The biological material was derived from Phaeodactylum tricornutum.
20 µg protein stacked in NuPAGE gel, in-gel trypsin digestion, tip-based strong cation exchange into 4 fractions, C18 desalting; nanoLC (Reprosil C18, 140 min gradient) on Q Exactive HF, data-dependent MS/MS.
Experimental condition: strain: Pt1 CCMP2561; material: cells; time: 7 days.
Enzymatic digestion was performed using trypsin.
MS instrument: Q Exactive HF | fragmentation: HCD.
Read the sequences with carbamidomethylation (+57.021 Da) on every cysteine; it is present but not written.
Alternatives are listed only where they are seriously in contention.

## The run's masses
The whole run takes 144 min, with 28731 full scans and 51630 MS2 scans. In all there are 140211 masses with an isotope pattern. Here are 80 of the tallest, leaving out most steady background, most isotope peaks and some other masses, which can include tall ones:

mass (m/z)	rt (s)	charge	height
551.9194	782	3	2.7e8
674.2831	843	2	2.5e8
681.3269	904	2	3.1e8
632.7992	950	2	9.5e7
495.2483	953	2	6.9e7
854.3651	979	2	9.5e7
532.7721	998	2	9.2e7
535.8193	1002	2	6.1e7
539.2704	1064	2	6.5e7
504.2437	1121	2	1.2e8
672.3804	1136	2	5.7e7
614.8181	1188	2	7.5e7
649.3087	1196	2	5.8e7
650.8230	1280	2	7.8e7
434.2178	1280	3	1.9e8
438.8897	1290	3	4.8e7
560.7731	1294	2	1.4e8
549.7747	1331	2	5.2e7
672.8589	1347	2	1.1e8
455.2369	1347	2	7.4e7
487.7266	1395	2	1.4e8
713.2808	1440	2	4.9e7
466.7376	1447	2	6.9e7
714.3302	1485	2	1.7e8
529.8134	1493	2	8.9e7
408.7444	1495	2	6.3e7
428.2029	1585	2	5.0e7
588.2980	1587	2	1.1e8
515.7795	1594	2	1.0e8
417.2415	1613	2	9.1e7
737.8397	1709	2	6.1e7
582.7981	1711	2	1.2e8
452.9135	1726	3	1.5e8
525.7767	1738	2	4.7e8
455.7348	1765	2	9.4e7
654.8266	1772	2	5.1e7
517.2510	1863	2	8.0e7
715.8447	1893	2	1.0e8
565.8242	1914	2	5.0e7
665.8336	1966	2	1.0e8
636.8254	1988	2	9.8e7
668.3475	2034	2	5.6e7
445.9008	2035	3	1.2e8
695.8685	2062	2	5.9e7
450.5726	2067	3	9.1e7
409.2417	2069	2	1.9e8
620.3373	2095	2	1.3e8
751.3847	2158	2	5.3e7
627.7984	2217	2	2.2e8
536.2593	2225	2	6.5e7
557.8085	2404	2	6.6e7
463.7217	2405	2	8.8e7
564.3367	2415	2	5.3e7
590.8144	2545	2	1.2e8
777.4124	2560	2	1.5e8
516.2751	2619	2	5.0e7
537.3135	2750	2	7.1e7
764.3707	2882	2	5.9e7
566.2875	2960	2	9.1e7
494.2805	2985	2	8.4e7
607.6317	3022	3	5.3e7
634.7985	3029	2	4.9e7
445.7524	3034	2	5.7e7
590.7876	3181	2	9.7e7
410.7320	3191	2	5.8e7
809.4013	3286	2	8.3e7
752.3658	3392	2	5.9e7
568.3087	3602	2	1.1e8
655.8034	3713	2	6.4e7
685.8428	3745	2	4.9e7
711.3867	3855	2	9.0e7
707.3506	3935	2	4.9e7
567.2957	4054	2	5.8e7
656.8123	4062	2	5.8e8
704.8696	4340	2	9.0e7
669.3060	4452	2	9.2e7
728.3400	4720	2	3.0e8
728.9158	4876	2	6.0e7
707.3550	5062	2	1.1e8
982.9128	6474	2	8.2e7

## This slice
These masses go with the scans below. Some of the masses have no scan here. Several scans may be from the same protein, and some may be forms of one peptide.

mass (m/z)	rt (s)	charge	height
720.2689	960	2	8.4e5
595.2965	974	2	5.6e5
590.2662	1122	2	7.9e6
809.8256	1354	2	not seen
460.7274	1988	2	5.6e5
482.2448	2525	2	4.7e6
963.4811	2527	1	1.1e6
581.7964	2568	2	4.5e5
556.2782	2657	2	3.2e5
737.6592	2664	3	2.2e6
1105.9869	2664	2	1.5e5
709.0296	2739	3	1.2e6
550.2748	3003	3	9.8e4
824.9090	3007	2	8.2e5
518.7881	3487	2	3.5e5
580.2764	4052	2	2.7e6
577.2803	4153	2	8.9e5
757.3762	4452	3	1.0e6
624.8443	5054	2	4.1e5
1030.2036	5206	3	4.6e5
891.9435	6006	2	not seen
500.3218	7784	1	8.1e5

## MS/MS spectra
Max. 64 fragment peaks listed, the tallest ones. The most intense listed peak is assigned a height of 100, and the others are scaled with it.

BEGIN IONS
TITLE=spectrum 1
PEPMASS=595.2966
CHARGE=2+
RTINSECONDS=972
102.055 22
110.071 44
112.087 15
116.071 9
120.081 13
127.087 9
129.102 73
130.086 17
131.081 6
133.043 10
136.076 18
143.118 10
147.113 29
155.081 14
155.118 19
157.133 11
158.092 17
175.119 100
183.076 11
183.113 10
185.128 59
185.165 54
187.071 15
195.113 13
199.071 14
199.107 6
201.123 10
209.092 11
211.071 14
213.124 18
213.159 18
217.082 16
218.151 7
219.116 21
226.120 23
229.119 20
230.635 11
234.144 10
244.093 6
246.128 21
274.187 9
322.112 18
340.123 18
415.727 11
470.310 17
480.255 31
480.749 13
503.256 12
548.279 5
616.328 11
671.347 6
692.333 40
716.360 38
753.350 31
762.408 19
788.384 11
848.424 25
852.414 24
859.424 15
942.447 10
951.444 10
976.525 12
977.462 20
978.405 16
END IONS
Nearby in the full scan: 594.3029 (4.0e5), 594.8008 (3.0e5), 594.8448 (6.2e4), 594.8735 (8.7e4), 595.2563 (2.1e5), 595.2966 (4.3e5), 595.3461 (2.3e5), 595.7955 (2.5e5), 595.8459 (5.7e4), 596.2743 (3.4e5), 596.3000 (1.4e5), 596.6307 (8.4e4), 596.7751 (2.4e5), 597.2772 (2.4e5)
Annotated peaks: 175.119 y(1) +R, 548.279 y(6), 692.333 y(8) +GS, 848.424 y(10) +GV, 977.462 y(11) +E, 213.124 b(2) +(+42.01)-AV, 158.092 y(1)-17, 195.113 b(2)-18, 185.128 a(2), 102.055 immonium E, 112.087 immonium R-17
Peptide matches: {"(+42.01)-AVEGVGSGSGATR": "35%"}

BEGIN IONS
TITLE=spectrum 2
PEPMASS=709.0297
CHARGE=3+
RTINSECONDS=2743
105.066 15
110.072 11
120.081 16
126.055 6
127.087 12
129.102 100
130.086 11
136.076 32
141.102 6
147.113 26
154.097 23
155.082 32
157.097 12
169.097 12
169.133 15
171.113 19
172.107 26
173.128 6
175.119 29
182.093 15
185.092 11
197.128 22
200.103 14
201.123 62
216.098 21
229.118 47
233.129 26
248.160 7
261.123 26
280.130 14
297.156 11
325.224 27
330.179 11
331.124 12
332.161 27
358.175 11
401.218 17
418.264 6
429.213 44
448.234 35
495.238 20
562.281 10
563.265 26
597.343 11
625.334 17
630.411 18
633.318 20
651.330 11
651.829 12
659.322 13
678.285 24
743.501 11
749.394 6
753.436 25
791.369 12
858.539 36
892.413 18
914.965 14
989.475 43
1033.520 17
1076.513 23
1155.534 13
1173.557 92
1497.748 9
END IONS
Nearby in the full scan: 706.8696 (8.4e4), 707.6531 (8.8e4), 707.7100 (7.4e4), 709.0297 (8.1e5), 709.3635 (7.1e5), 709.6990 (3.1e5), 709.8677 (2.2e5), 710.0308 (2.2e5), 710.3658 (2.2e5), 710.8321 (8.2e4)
Annotated peaks: 175.119 y(1) +R, 448.234 y(3) +CI, 563.265 y(4) +D, 678.285 y(5) +D, 791.369 y(6) +I, 892.413 y(7) +T, 989.475 y(8) +P, 495.238 y(8)^2, 1076.513 y(9) +S, 1173.557 y(10) +P, 651.330 y(11)^2 +K, 749.394 y(13)^2 +PV, 914.965 y(16)^2 +PYA, 200.103 b(2) +QA, 297.156 b(3) +P, 1155.534 y(10)-18, 182.093 b(2)-18, 280.130 b(3)-17, 172.107 a(2), 325.224 int(PVK), 332.161 int(PYA), 358.175 int(PPY), 429.213 int(APPY), 625.334 int(PPYAPV), 136.076 immonium Y, 651.829 y(11)^2 iso1
Peptide matches: {"QAPPYAPVKPSPTIDDCIR": "99%"}

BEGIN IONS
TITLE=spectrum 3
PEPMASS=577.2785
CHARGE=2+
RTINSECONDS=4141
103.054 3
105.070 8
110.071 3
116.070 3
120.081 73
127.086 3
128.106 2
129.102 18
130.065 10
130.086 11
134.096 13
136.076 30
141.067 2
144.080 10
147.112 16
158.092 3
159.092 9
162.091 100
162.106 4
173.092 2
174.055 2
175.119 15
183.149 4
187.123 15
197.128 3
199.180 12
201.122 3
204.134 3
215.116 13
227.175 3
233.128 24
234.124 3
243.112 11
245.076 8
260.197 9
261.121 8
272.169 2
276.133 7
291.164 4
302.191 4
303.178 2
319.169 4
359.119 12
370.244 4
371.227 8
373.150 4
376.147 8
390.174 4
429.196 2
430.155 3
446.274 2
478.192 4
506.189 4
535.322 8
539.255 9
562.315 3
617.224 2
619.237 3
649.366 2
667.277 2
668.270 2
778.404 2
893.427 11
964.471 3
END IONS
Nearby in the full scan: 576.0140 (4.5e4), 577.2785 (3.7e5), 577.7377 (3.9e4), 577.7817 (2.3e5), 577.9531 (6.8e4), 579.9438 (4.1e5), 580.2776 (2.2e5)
Annotated peaks: 147.112 y(1) +K, 260.197 y(2) +L, 535.322 y(4) +FQ, 649.366 y(5) +N, 778.404 y(6) +E, 893.427 y(7) +D, 964.471 y(8) +A, 261.121 b(2) +(+42.01)-FA, 376.147 b(3) +D, 619.237 b(5) +EN, 129.102 y(1)-18, 130.086 y(1)-17, 370.244 y(3)-18, 371.227 y(3)-17, 243.112 b(2)-18, 162.091 a(1), 233.128 a(2), 245.076 int(DE), 276.133 int(FQ), 359.119 int(DEN), 390.174 int(NFQ), 430.155 int(ADEN), 506.189 int(DENF), 120.081 immonium F
Peptide matches: {"(+42.01)-FADENFQLK": "90%"}

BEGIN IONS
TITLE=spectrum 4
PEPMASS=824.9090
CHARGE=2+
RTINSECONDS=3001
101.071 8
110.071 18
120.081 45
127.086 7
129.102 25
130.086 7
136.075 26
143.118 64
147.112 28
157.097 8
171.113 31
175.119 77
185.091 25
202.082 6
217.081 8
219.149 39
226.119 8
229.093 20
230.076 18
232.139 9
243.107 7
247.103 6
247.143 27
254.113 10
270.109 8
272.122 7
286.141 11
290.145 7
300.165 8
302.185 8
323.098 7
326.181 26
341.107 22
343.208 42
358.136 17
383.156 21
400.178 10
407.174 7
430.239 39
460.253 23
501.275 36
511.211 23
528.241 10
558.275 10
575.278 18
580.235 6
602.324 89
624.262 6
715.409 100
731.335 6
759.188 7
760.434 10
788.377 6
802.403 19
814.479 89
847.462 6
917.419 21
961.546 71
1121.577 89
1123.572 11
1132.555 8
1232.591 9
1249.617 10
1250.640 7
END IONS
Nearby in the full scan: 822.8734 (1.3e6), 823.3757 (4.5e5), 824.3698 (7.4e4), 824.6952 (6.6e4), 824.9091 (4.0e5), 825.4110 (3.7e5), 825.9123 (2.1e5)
Annotated peaks: 175.119 y(1) +R, 343.208 y(3) +PA, 430.239 y(4) +S, 501.275 y(5) +A, 602.324 y(6) +T, 715.409 y(7) +L, 814.479 y(8) +V, 961.546 y(9) +F, 1121.577 y(10) +C, 171.113 b(2) +AV, 286.141 b(3) +D, 400.178 b(4) +N, 528.241 b(5) +Q, 326.181 y(3)-17, 731.335 y(13)-17^2, 383.156 b(4)-17, 511.211 b(5)-17, 143.118 a(2), 157.097 int(SP-28), 185.091 int(SP), 202.082 int(DN-28), 219.149 int(FV-28), 230.076 int(DN), 243.107 int(NQ), 247.143 int(FV), 358.136 int(DNQ), 407.174 int(CFV), 101.071 immonium Q, 120.081 immonium F
Peptide matches: {"AVDNQCFVLTASPAR": "99%"}

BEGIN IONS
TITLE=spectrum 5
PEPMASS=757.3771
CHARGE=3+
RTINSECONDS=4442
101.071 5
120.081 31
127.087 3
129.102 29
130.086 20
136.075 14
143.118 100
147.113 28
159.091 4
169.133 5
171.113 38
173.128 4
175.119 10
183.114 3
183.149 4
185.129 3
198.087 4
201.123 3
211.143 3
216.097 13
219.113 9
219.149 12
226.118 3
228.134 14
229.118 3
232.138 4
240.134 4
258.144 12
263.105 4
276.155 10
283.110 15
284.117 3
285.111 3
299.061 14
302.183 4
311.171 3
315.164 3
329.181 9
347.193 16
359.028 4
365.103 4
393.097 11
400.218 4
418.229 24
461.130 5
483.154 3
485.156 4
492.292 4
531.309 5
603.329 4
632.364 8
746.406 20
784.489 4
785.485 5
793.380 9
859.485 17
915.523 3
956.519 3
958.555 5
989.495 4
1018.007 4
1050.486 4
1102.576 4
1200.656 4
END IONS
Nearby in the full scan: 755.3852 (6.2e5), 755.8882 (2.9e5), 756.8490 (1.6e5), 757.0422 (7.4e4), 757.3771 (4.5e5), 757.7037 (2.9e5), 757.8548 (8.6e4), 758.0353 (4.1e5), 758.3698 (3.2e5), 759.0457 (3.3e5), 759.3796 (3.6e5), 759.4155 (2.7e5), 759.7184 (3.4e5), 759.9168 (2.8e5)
Annotated peaks: no assignments
Peptide matches: no reliable match

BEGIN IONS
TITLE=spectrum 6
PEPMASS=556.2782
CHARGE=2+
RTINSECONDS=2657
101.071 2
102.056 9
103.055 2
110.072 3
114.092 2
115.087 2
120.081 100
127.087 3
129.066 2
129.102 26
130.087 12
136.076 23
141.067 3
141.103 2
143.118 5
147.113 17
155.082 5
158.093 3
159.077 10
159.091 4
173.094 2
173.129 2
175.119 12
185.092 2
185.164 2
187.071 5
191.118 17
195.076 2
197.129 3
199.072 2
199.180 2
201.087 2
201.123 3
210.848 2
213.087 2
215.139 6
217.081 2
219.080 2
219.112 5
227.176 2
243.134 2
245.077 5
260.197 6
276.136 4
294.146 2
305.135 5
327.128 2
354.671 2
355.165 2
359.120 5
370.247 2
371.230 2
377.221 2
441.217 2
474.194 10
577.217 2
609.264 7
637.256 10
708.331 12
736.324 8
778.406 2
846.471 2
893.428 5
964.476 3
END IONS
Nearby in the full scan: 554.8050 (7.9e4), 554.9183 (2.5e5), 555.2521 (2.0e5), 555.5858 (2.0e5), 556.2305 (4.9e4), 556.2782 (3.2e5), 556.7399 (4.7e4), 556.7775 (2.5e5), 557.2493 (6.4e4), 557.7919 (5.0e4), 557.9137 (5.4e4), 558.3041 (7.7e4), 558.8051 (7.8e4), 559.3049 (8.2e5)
Relative to scan 3, this peptide measures about 42.00 Da lighter. The peaks in common include scan 3's y(1), y(2), y(6), y(7) and y(8).
Annotated peaks: 147.113 y(1) +K, 260.197 y(2) +L, 778.406 y(6), 893.428 y(7) +D, 964.476 y(8) +A, 219.112 b(2) +FA, 577.217 b(5) +DEN, 129.102 y(1)-18, 130.087 y(1)-17, 370.247 y(3)-18, 371.230 y(3)-17, 191.118 a(2), 159.077 int(AD-28), 187.071 int(AD), 217.081 int(DE-28), 245.077 int(DE), 276.136 int(FQ), 359.120 int(DEN), 101.071 immonium Q, 102.056 immonium E, 120.081 immonium F
Peptide matches: {"FADENFQLK": "90%"}

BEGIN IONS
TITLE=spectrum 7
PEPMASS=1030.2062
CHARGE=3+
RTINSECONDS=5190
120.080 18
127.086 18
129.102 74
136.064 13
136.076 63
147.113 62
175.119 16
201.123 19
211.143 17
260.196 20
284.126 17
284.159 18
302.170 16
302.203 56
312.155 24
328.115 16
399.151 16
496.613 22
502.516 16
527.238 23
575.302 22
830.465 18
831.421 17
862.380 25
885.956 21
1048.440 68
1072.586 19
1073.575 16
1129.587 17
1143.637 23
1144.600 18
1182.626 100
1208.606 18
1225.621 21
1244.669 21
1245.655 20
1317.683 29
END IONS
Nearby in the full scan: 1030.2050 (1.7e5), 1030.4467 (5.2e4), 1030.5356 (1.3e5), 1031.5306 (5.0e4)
Annotated peaks: no assignments
Peptide matches: not identified

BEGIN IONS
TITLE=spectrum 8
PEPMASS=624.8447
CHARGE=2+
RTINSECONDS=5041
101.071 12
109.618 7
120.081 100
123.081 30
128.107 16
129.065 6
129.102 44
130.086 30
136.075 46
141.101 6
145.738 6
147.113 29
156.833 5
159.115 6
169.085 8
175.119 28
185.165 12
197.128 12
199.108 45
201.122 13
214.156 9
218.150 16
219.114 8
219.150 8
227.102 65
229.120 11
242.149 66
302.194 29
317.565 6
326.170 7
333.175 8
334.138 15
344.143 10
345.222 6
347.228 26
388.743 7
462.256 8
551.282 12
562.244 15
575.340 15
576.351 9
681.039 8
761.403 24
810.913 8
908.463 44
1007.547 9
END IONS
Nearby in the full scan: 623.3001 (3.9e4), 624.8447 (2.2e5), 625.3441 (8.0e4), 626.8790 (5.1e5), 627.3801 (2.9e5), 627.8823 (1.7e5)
Annotated peaks: 147.113 y(1) +K, 347.228 y(3) +LS, 462.256 y(4) +D, 575.340 y(5) +L, 761.403 y(7) +AD, 908.463 y(8) +F, 1007.547 y(9) +V, 129.065 b(2) +AG, 242.149 b(3) +I, 129.102 y(1)-18, 130.086 y(1)-17, 101.071 a(2), 214.156 a(3), 201.122 int(LS), 219.114 int(FA), 229.120 int(DL), 334.138 int(FAD), 344.143 int(DLD), 120.081 immonium F
Peptide matches: {"AGIVFADLDLSK": "99%"}

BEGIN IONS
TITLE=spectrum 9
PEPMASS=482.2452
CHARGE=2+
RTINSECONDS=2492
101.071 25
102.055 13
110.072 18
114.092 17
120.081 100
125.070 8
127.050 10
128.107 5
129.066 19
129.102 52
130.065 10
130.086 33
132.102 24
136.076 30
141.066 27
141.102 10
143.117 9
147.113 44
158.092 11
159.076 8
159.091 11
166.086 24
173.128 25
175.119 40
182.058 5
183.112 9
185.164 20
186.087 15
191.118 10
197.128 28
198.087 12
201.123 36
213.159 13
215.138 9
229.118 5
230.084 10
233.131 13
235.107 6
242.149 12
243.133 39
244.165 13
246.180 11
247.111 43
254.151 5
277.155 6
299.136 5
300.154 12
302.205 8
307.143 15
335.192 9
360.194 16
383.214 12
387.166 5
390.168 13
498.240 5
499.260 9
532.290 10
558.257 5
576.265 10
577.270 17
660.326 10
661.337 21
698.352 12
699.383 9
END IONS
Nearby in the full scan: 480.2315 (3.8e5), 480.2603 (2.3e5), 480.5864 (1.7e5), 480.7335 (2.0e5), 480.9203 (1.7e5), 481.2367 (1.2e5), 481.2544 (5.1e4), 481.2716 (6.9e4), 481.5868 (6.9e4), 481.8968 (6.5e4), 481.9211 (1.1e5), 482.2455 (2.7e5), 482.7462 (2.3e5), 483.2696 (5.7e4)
Annotated peaks: 132.102 y(1) +L, 247.111 b(2) +VM(+15.99), 360.194 b(3) +I, 576.265 b(5) +ES, 114.092 y(1)-18, 242.149 y(2)-18, 243.133 y(2)-17, 300.154 y(3)-17, 183.112 b(2)-64, 558.257 b(5)-18, 101.071 immonium Q, 102.055 immonium E
Peptide matches: {"VM(+15.99)IESAGQL": "90%"}

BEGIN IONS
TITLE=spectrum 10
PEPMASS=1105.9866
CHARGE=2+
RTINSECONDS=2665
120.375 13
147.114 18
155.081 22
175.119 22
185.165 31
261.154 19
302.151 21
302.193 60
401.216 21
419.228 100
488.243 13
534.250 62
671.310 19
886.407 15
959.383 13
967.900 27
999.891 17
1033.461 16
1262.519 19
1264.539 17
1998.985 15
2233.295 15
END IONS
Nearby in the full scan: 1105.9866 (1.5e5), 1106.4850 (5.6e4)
Annotated peaks: 147.114 y(1) +K, 261.154 y(3) +GG, 419.228 y(5) +GT, 534.250 y(6) +N(+0.98), 671.310 y(7) +H, 886.407 y(9) +TN, 1033.461 y(10) +F, 1262.519 y(13) +GGD, 999.891 y(19)^2, 401.216 y(5)-18, 967.900 y(19)-64^2, 185.165 a(2), 155.081 int(PG), 302.151 int(PGF)
Peptide matches: {"VIPGFM(+15.99)CQGGDFTNHN(+0.98)GTGGK": "90%"}

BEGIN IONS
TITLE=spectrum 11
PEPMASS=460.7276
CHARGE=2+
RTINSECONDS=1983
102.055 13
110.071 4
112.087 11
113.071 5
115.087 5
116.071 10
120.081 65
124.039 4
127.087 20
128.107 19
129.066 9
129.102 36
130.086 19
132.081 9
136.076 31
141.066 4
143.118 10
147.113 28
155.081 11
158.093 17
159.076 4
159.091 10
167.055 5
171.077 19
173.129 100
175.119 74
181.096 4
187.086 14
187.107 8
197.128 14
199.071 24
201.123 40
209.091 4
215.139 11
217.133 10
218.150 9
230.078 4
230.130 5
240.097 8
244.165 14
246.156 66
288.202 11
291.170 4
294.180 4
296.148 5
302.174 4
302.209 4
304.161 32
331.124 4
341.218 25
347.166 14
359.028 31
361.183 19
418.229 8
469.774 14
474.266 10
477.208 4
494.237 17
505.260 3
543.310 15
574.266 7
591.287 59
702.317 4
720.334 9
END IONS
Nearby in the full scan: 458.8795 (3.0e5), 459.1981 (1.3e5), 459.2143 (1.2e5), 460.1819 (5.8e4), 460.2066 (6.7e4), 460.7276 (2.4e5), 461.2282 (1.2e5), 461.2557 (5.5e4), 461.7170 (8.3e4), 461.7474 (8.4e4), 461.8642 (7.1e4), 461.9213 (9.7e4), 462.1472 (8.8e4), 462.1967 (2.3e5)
Annotated peaks: 175.119 y(1) +R, 347.166 y(3) +GD, 494.237 y(4) +F, 591.287 y(5) +P, 296.148 y(5)^2, 720.334 y(6) +E, 201.123 b(2) +SL, 158.093 y(1)-17, 477.208 y(4)-17, 574.266 y(5)-17, 702.317 y(6)-18, 173.129 a(2), 302.174 a(3), 102.055 immonium E, 112.087 immonium R-17, 120.081 immonium F
Peptide matches: {"SLEPFGDR": "99%"}

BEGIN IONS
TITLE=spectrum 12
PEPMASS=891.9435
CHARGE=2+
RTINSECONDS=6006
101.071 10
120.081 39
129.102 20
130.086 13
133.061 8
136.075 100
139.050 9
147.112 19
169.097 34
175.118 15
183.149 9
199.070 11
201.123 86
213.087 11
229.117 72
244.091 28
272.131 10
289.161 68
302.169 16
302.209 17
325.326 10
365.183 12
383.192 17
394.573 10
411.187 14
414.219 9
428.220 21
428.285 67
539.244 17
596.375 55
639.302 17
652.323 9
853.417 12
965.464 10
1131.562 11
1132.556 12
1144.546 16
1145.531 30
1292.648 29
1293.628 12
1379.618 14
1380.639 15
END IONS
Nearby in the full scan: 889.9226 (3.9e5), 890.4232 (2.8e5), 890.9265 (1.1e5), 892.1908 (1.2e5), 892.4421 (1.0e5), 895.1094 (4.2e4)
Annotated peaks: 147.112 y(1) +K, 428.285 y(4) +PAL, 596.375 y(6) +PA, 1131.562 y(11), 411.187 b(4), 539.244 b(5) +Q, 652.323 b(6) +L, 129.102 y(1)-18, 130.086 y(1)-17, 383.192 a(4), 101.071 immonium Q, 120.081 immonium F
Peptide matches: {"(-17.03)-QLADQLADFSDPAPALK": "90%"}

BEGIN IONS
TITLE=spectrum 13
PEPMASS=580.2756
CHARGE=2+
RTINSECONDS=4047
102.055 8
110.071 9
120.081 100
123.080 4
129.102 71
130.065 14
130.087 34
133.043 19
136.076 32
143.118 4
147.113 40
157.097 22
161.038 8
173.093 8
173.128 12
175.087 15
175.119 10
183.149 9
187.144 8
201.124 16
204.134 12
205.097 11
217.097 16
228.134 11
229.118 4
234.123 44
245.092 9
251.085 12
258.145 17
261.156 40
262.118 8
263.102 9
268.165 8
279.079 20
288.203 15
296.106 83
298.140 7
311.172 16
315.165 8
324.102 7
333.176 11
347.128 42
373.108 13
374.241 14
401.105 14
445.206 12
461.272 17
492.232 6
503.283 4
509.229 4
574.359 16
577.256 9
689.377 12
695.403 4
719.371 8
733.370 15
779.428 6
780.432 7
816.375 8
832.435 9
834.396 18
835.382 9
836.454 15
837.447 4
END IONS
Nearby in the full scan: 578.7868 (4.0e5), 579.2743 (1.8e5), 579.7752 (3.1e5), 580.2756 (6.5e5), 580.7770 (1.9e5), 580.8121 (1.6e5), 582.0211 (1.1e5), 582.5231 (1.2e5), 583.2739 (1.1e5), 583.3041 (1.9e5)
Annotated peaks: 147.113 y(1) +K, 204.134 y(2) +G, 261.156 y(3) +G, 374.241 y(4) +I, 461.272 y(5) +S, 574.359 y(6) +I, 689.377 y(7) +D, 836.454 y(8) +F, 324.102 b(2) +CY, 129.102 y(1)-18, 130.087 y(1)-17, 133.043 a(1), 296.106 a(2), 173.128 int(IS-28), 201.124 int(IS), 228.134 int(IGG), 229.118 int(DI), 258.145 int(SIG), 263.102 int(FD), 315.165 int(SIGG), 120.081 immonium F, 136.076 immonium Y
Peptide matches: {"CYFDISIGGK": "99%"}

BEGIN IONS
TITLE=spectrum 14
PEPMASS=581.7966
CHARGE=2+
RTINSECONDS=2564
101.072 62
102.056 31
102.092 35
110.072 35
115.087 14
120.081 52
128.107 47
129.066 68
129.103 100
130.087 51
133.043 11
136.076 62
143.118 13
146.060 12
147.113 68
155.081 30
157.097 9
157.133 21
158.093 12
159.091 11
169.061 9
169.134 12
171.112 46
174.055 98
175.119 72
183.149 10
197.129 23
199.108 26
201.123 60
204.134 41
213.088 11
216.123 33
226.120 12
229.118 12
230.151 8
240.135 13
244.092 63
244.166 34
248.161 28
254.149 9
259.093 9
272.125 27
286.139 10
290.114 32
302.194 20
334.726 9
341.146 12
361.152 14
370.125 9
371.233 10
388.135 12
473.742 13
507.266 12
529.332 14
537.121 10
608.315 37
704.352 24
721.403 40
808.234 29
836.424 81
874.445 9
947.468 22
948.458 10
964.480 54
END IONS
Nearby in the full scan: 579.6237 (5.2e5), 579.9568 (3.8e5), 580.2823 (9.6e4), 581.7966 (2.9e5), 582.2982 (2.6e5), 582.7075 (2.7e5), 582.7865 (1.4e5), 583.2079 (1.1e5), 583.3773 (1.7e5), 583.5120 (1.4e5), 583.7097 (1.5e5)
Annotated peaks: 175.119 y(1) +R, 507.266 y(4) +NAF, 608.315 y(5) +T, 721.403 y(6) +L, 836.424 y(7) +D, 964.480 y(8) +Q, 199.108 b(2) +TP, 158.093 y(1)-17, 947.468 y(8)-17, 473.742 y(8)-18^2, 171.112 a(2), 341.146 int(PQD), 101.072 immonium Q, 120.081 immonium F
Peptide matches: {"TPQDLTNAFR": "99%"}

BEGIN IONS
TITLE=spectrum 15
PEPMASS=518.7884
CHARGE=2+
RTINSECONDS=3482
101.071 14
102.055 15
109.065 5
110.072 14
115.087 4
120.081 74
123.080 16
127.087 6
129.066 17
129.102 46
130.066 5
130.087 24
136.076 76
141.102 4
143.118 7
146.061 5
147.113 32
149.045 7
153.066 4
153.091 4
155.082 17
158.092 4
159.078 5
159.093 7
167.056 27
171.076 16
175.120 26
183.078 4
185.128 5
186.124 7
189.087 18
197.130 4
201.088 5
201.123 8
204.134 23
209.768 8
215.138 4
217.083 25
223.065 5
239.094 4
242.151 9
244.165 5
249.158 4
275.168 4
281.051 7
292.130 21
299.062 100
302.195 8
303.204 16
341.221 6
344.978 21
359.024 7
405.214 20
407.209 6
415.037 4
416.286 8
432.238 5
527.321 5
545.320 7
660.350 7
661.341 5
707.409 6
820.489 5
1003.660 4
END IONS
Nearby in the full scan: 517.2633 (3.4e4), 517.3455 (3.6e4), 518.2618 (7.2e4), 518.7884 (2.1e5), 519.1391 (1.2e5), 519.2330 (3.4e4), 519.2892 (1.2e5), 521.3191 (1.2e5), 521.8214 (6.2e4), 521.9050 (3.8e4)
Annotated peaks: 147.113 y(1) +K, 204.134 y(2) +G, 303.204 y(3) +V, 416.286 y(4) +L, 707.409 y(6) +YQ, 820.489 y(7) +L, 217.083 b(2) +TD, 129.102 y(1)-18, 130.087 y(1)-17, 186.124 y(2)-18, 527.321 y(5)-17, 189.087 a(2), 341.221 int(QLV), 405.214 int(LYQ), 101.071 immonium Q, 136.076 immonium Y
Peptide matches: {"TDLYQLVGK": "99%"}

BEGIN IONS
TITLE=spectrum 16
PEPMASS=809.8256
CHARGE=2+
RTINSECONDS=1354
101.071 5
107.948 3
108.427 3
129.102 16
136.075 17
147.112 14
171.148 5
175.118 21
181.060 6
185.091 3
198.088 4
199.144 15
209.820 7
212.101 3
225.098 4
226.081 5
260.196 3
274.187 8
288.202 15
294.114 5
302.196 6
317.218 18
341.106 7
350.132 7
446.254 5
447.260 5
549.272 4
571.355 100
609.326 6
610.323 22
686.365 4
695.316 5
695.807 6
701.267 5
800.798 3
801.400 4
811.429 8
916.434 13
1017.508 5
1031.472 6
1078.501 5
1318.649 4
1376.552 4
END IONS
Annotated peaks: 175.118 y(1) +R, 288.202 y(2) +L, 571.355 y(5) +PSV, 801.400 y(7) +DD, 916.434 y(8) +D, 1376.552 y(12), 225.098 b(2)-18, 226.081 b(2)-17, 341.106 b(3)-17, 101.071 a(1), 185.091 int(PS)
Peptide matches: {"QNDDDDDDDPSVLR": "99%"}

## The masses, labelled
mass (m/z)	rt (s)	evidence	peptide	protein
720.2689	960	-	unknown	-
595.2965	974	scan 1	(+42.01)-AVEGVGSGSGATR (only a guess)	Peptidyl-prolyl cis-trans isomerase (B7FQT3), if the peptide is right
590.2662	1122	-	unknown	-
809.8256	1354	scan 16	QNDDDDDDDPSVLR	CN hydrolase domain-containing protein (B7G9D1)
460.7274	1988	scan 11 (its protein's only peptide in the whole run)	SLEPFGDR	Uncharacterized protein (A0A8J9SHV6) (rests on one peptide)
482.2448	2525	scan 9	VM(+15.99)IESAGQL	Peptidyl-prolyl cis-trans isomerase (B7FQT3)
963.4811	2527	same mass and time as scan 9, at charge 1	VM(+15.99)IESAGQL	Peptidyl-prolyl cis-trans isomerase (B7FQT3)
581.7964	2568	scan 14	TPQDLTNAFR	AB hydrolase-1 domain-containing protein (B7FSK5)
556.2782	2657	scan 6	FADENFQLK	Peptidyl-prolyl cis-trans isomerase (B7FQT3)
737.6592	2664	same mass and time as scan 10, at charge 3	VIPGFM(+15.99)CQGGDFTNHN(+0.98)GTGGK	Peptidyl-prolyl cis-trans isomerase (B7FQT3)
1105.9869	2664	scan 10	VIPGFM(+15.99)CQGGDFTNHN(+0.98)GTGGK	Peptidyl-prolyl cis-trans isomerase (B7FQT3)
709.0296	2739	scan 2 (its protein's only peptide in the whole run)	QAPPYAPVKPSPTIDDCIR	NADH-ubiquinone oxidoreductase 21kDa subunit N-terminal domain-containing protein (B5Y404) (rests on one peptide)
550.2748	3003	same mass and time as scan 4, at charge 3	AVDNQCFVLTASPAR	CN hydrolase domain-containing protein (B7G9D1)
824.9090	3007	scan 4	AVDNQCFVLTASPAR	CN hydrolase domain-containing protein (B7G9D1)
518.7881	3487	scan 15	TDLYQLVGK	CN hydrolase domain-containing protein (B7G9D1)
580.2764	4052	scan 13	CYFDISIGGK	Peptidyl-prolyl cis-trans isomerase (B7FQT3)
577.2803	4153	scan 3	(+42.01)-FADENFQLK	Peptidyl-prolyl cis-trans isomerase (B7FQT3)
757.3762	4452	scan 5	unknown	-
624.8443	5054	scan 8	AGIVFADLDLSK	CN hydrolase domain-containing protein (B7G9D1)
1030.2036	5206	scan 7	unknown	-
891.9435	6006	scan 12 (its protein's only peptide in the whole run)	(-17.03)-QLADQLADFSDPAPALK	Plastid lipid-associated protein/fibrillin conserved domain-containing protein (A0A8J9T7L4) (rests on one peptide)
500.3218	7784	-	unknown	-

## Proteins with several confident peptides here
- Scans 3, 6, 9, 10 and 13: 4 peptides of Peptidyl-prolyl cis-trans isomerase (PHATRDRAFT_43152, B7FQT3). These scans cover residues 6-15, 56-76, 83-91 and 156-164 of its 164 residues. Scan 1 may belong here too.
- Scans 4, 8, 15 and 16: 4 peptides of CN hydrolase domain-containing protein (PHATRDRAFT_15536, B7G9D1). These scans cover residues 6-19, 227-241, 277-288 and 304-312 of its 313 residues.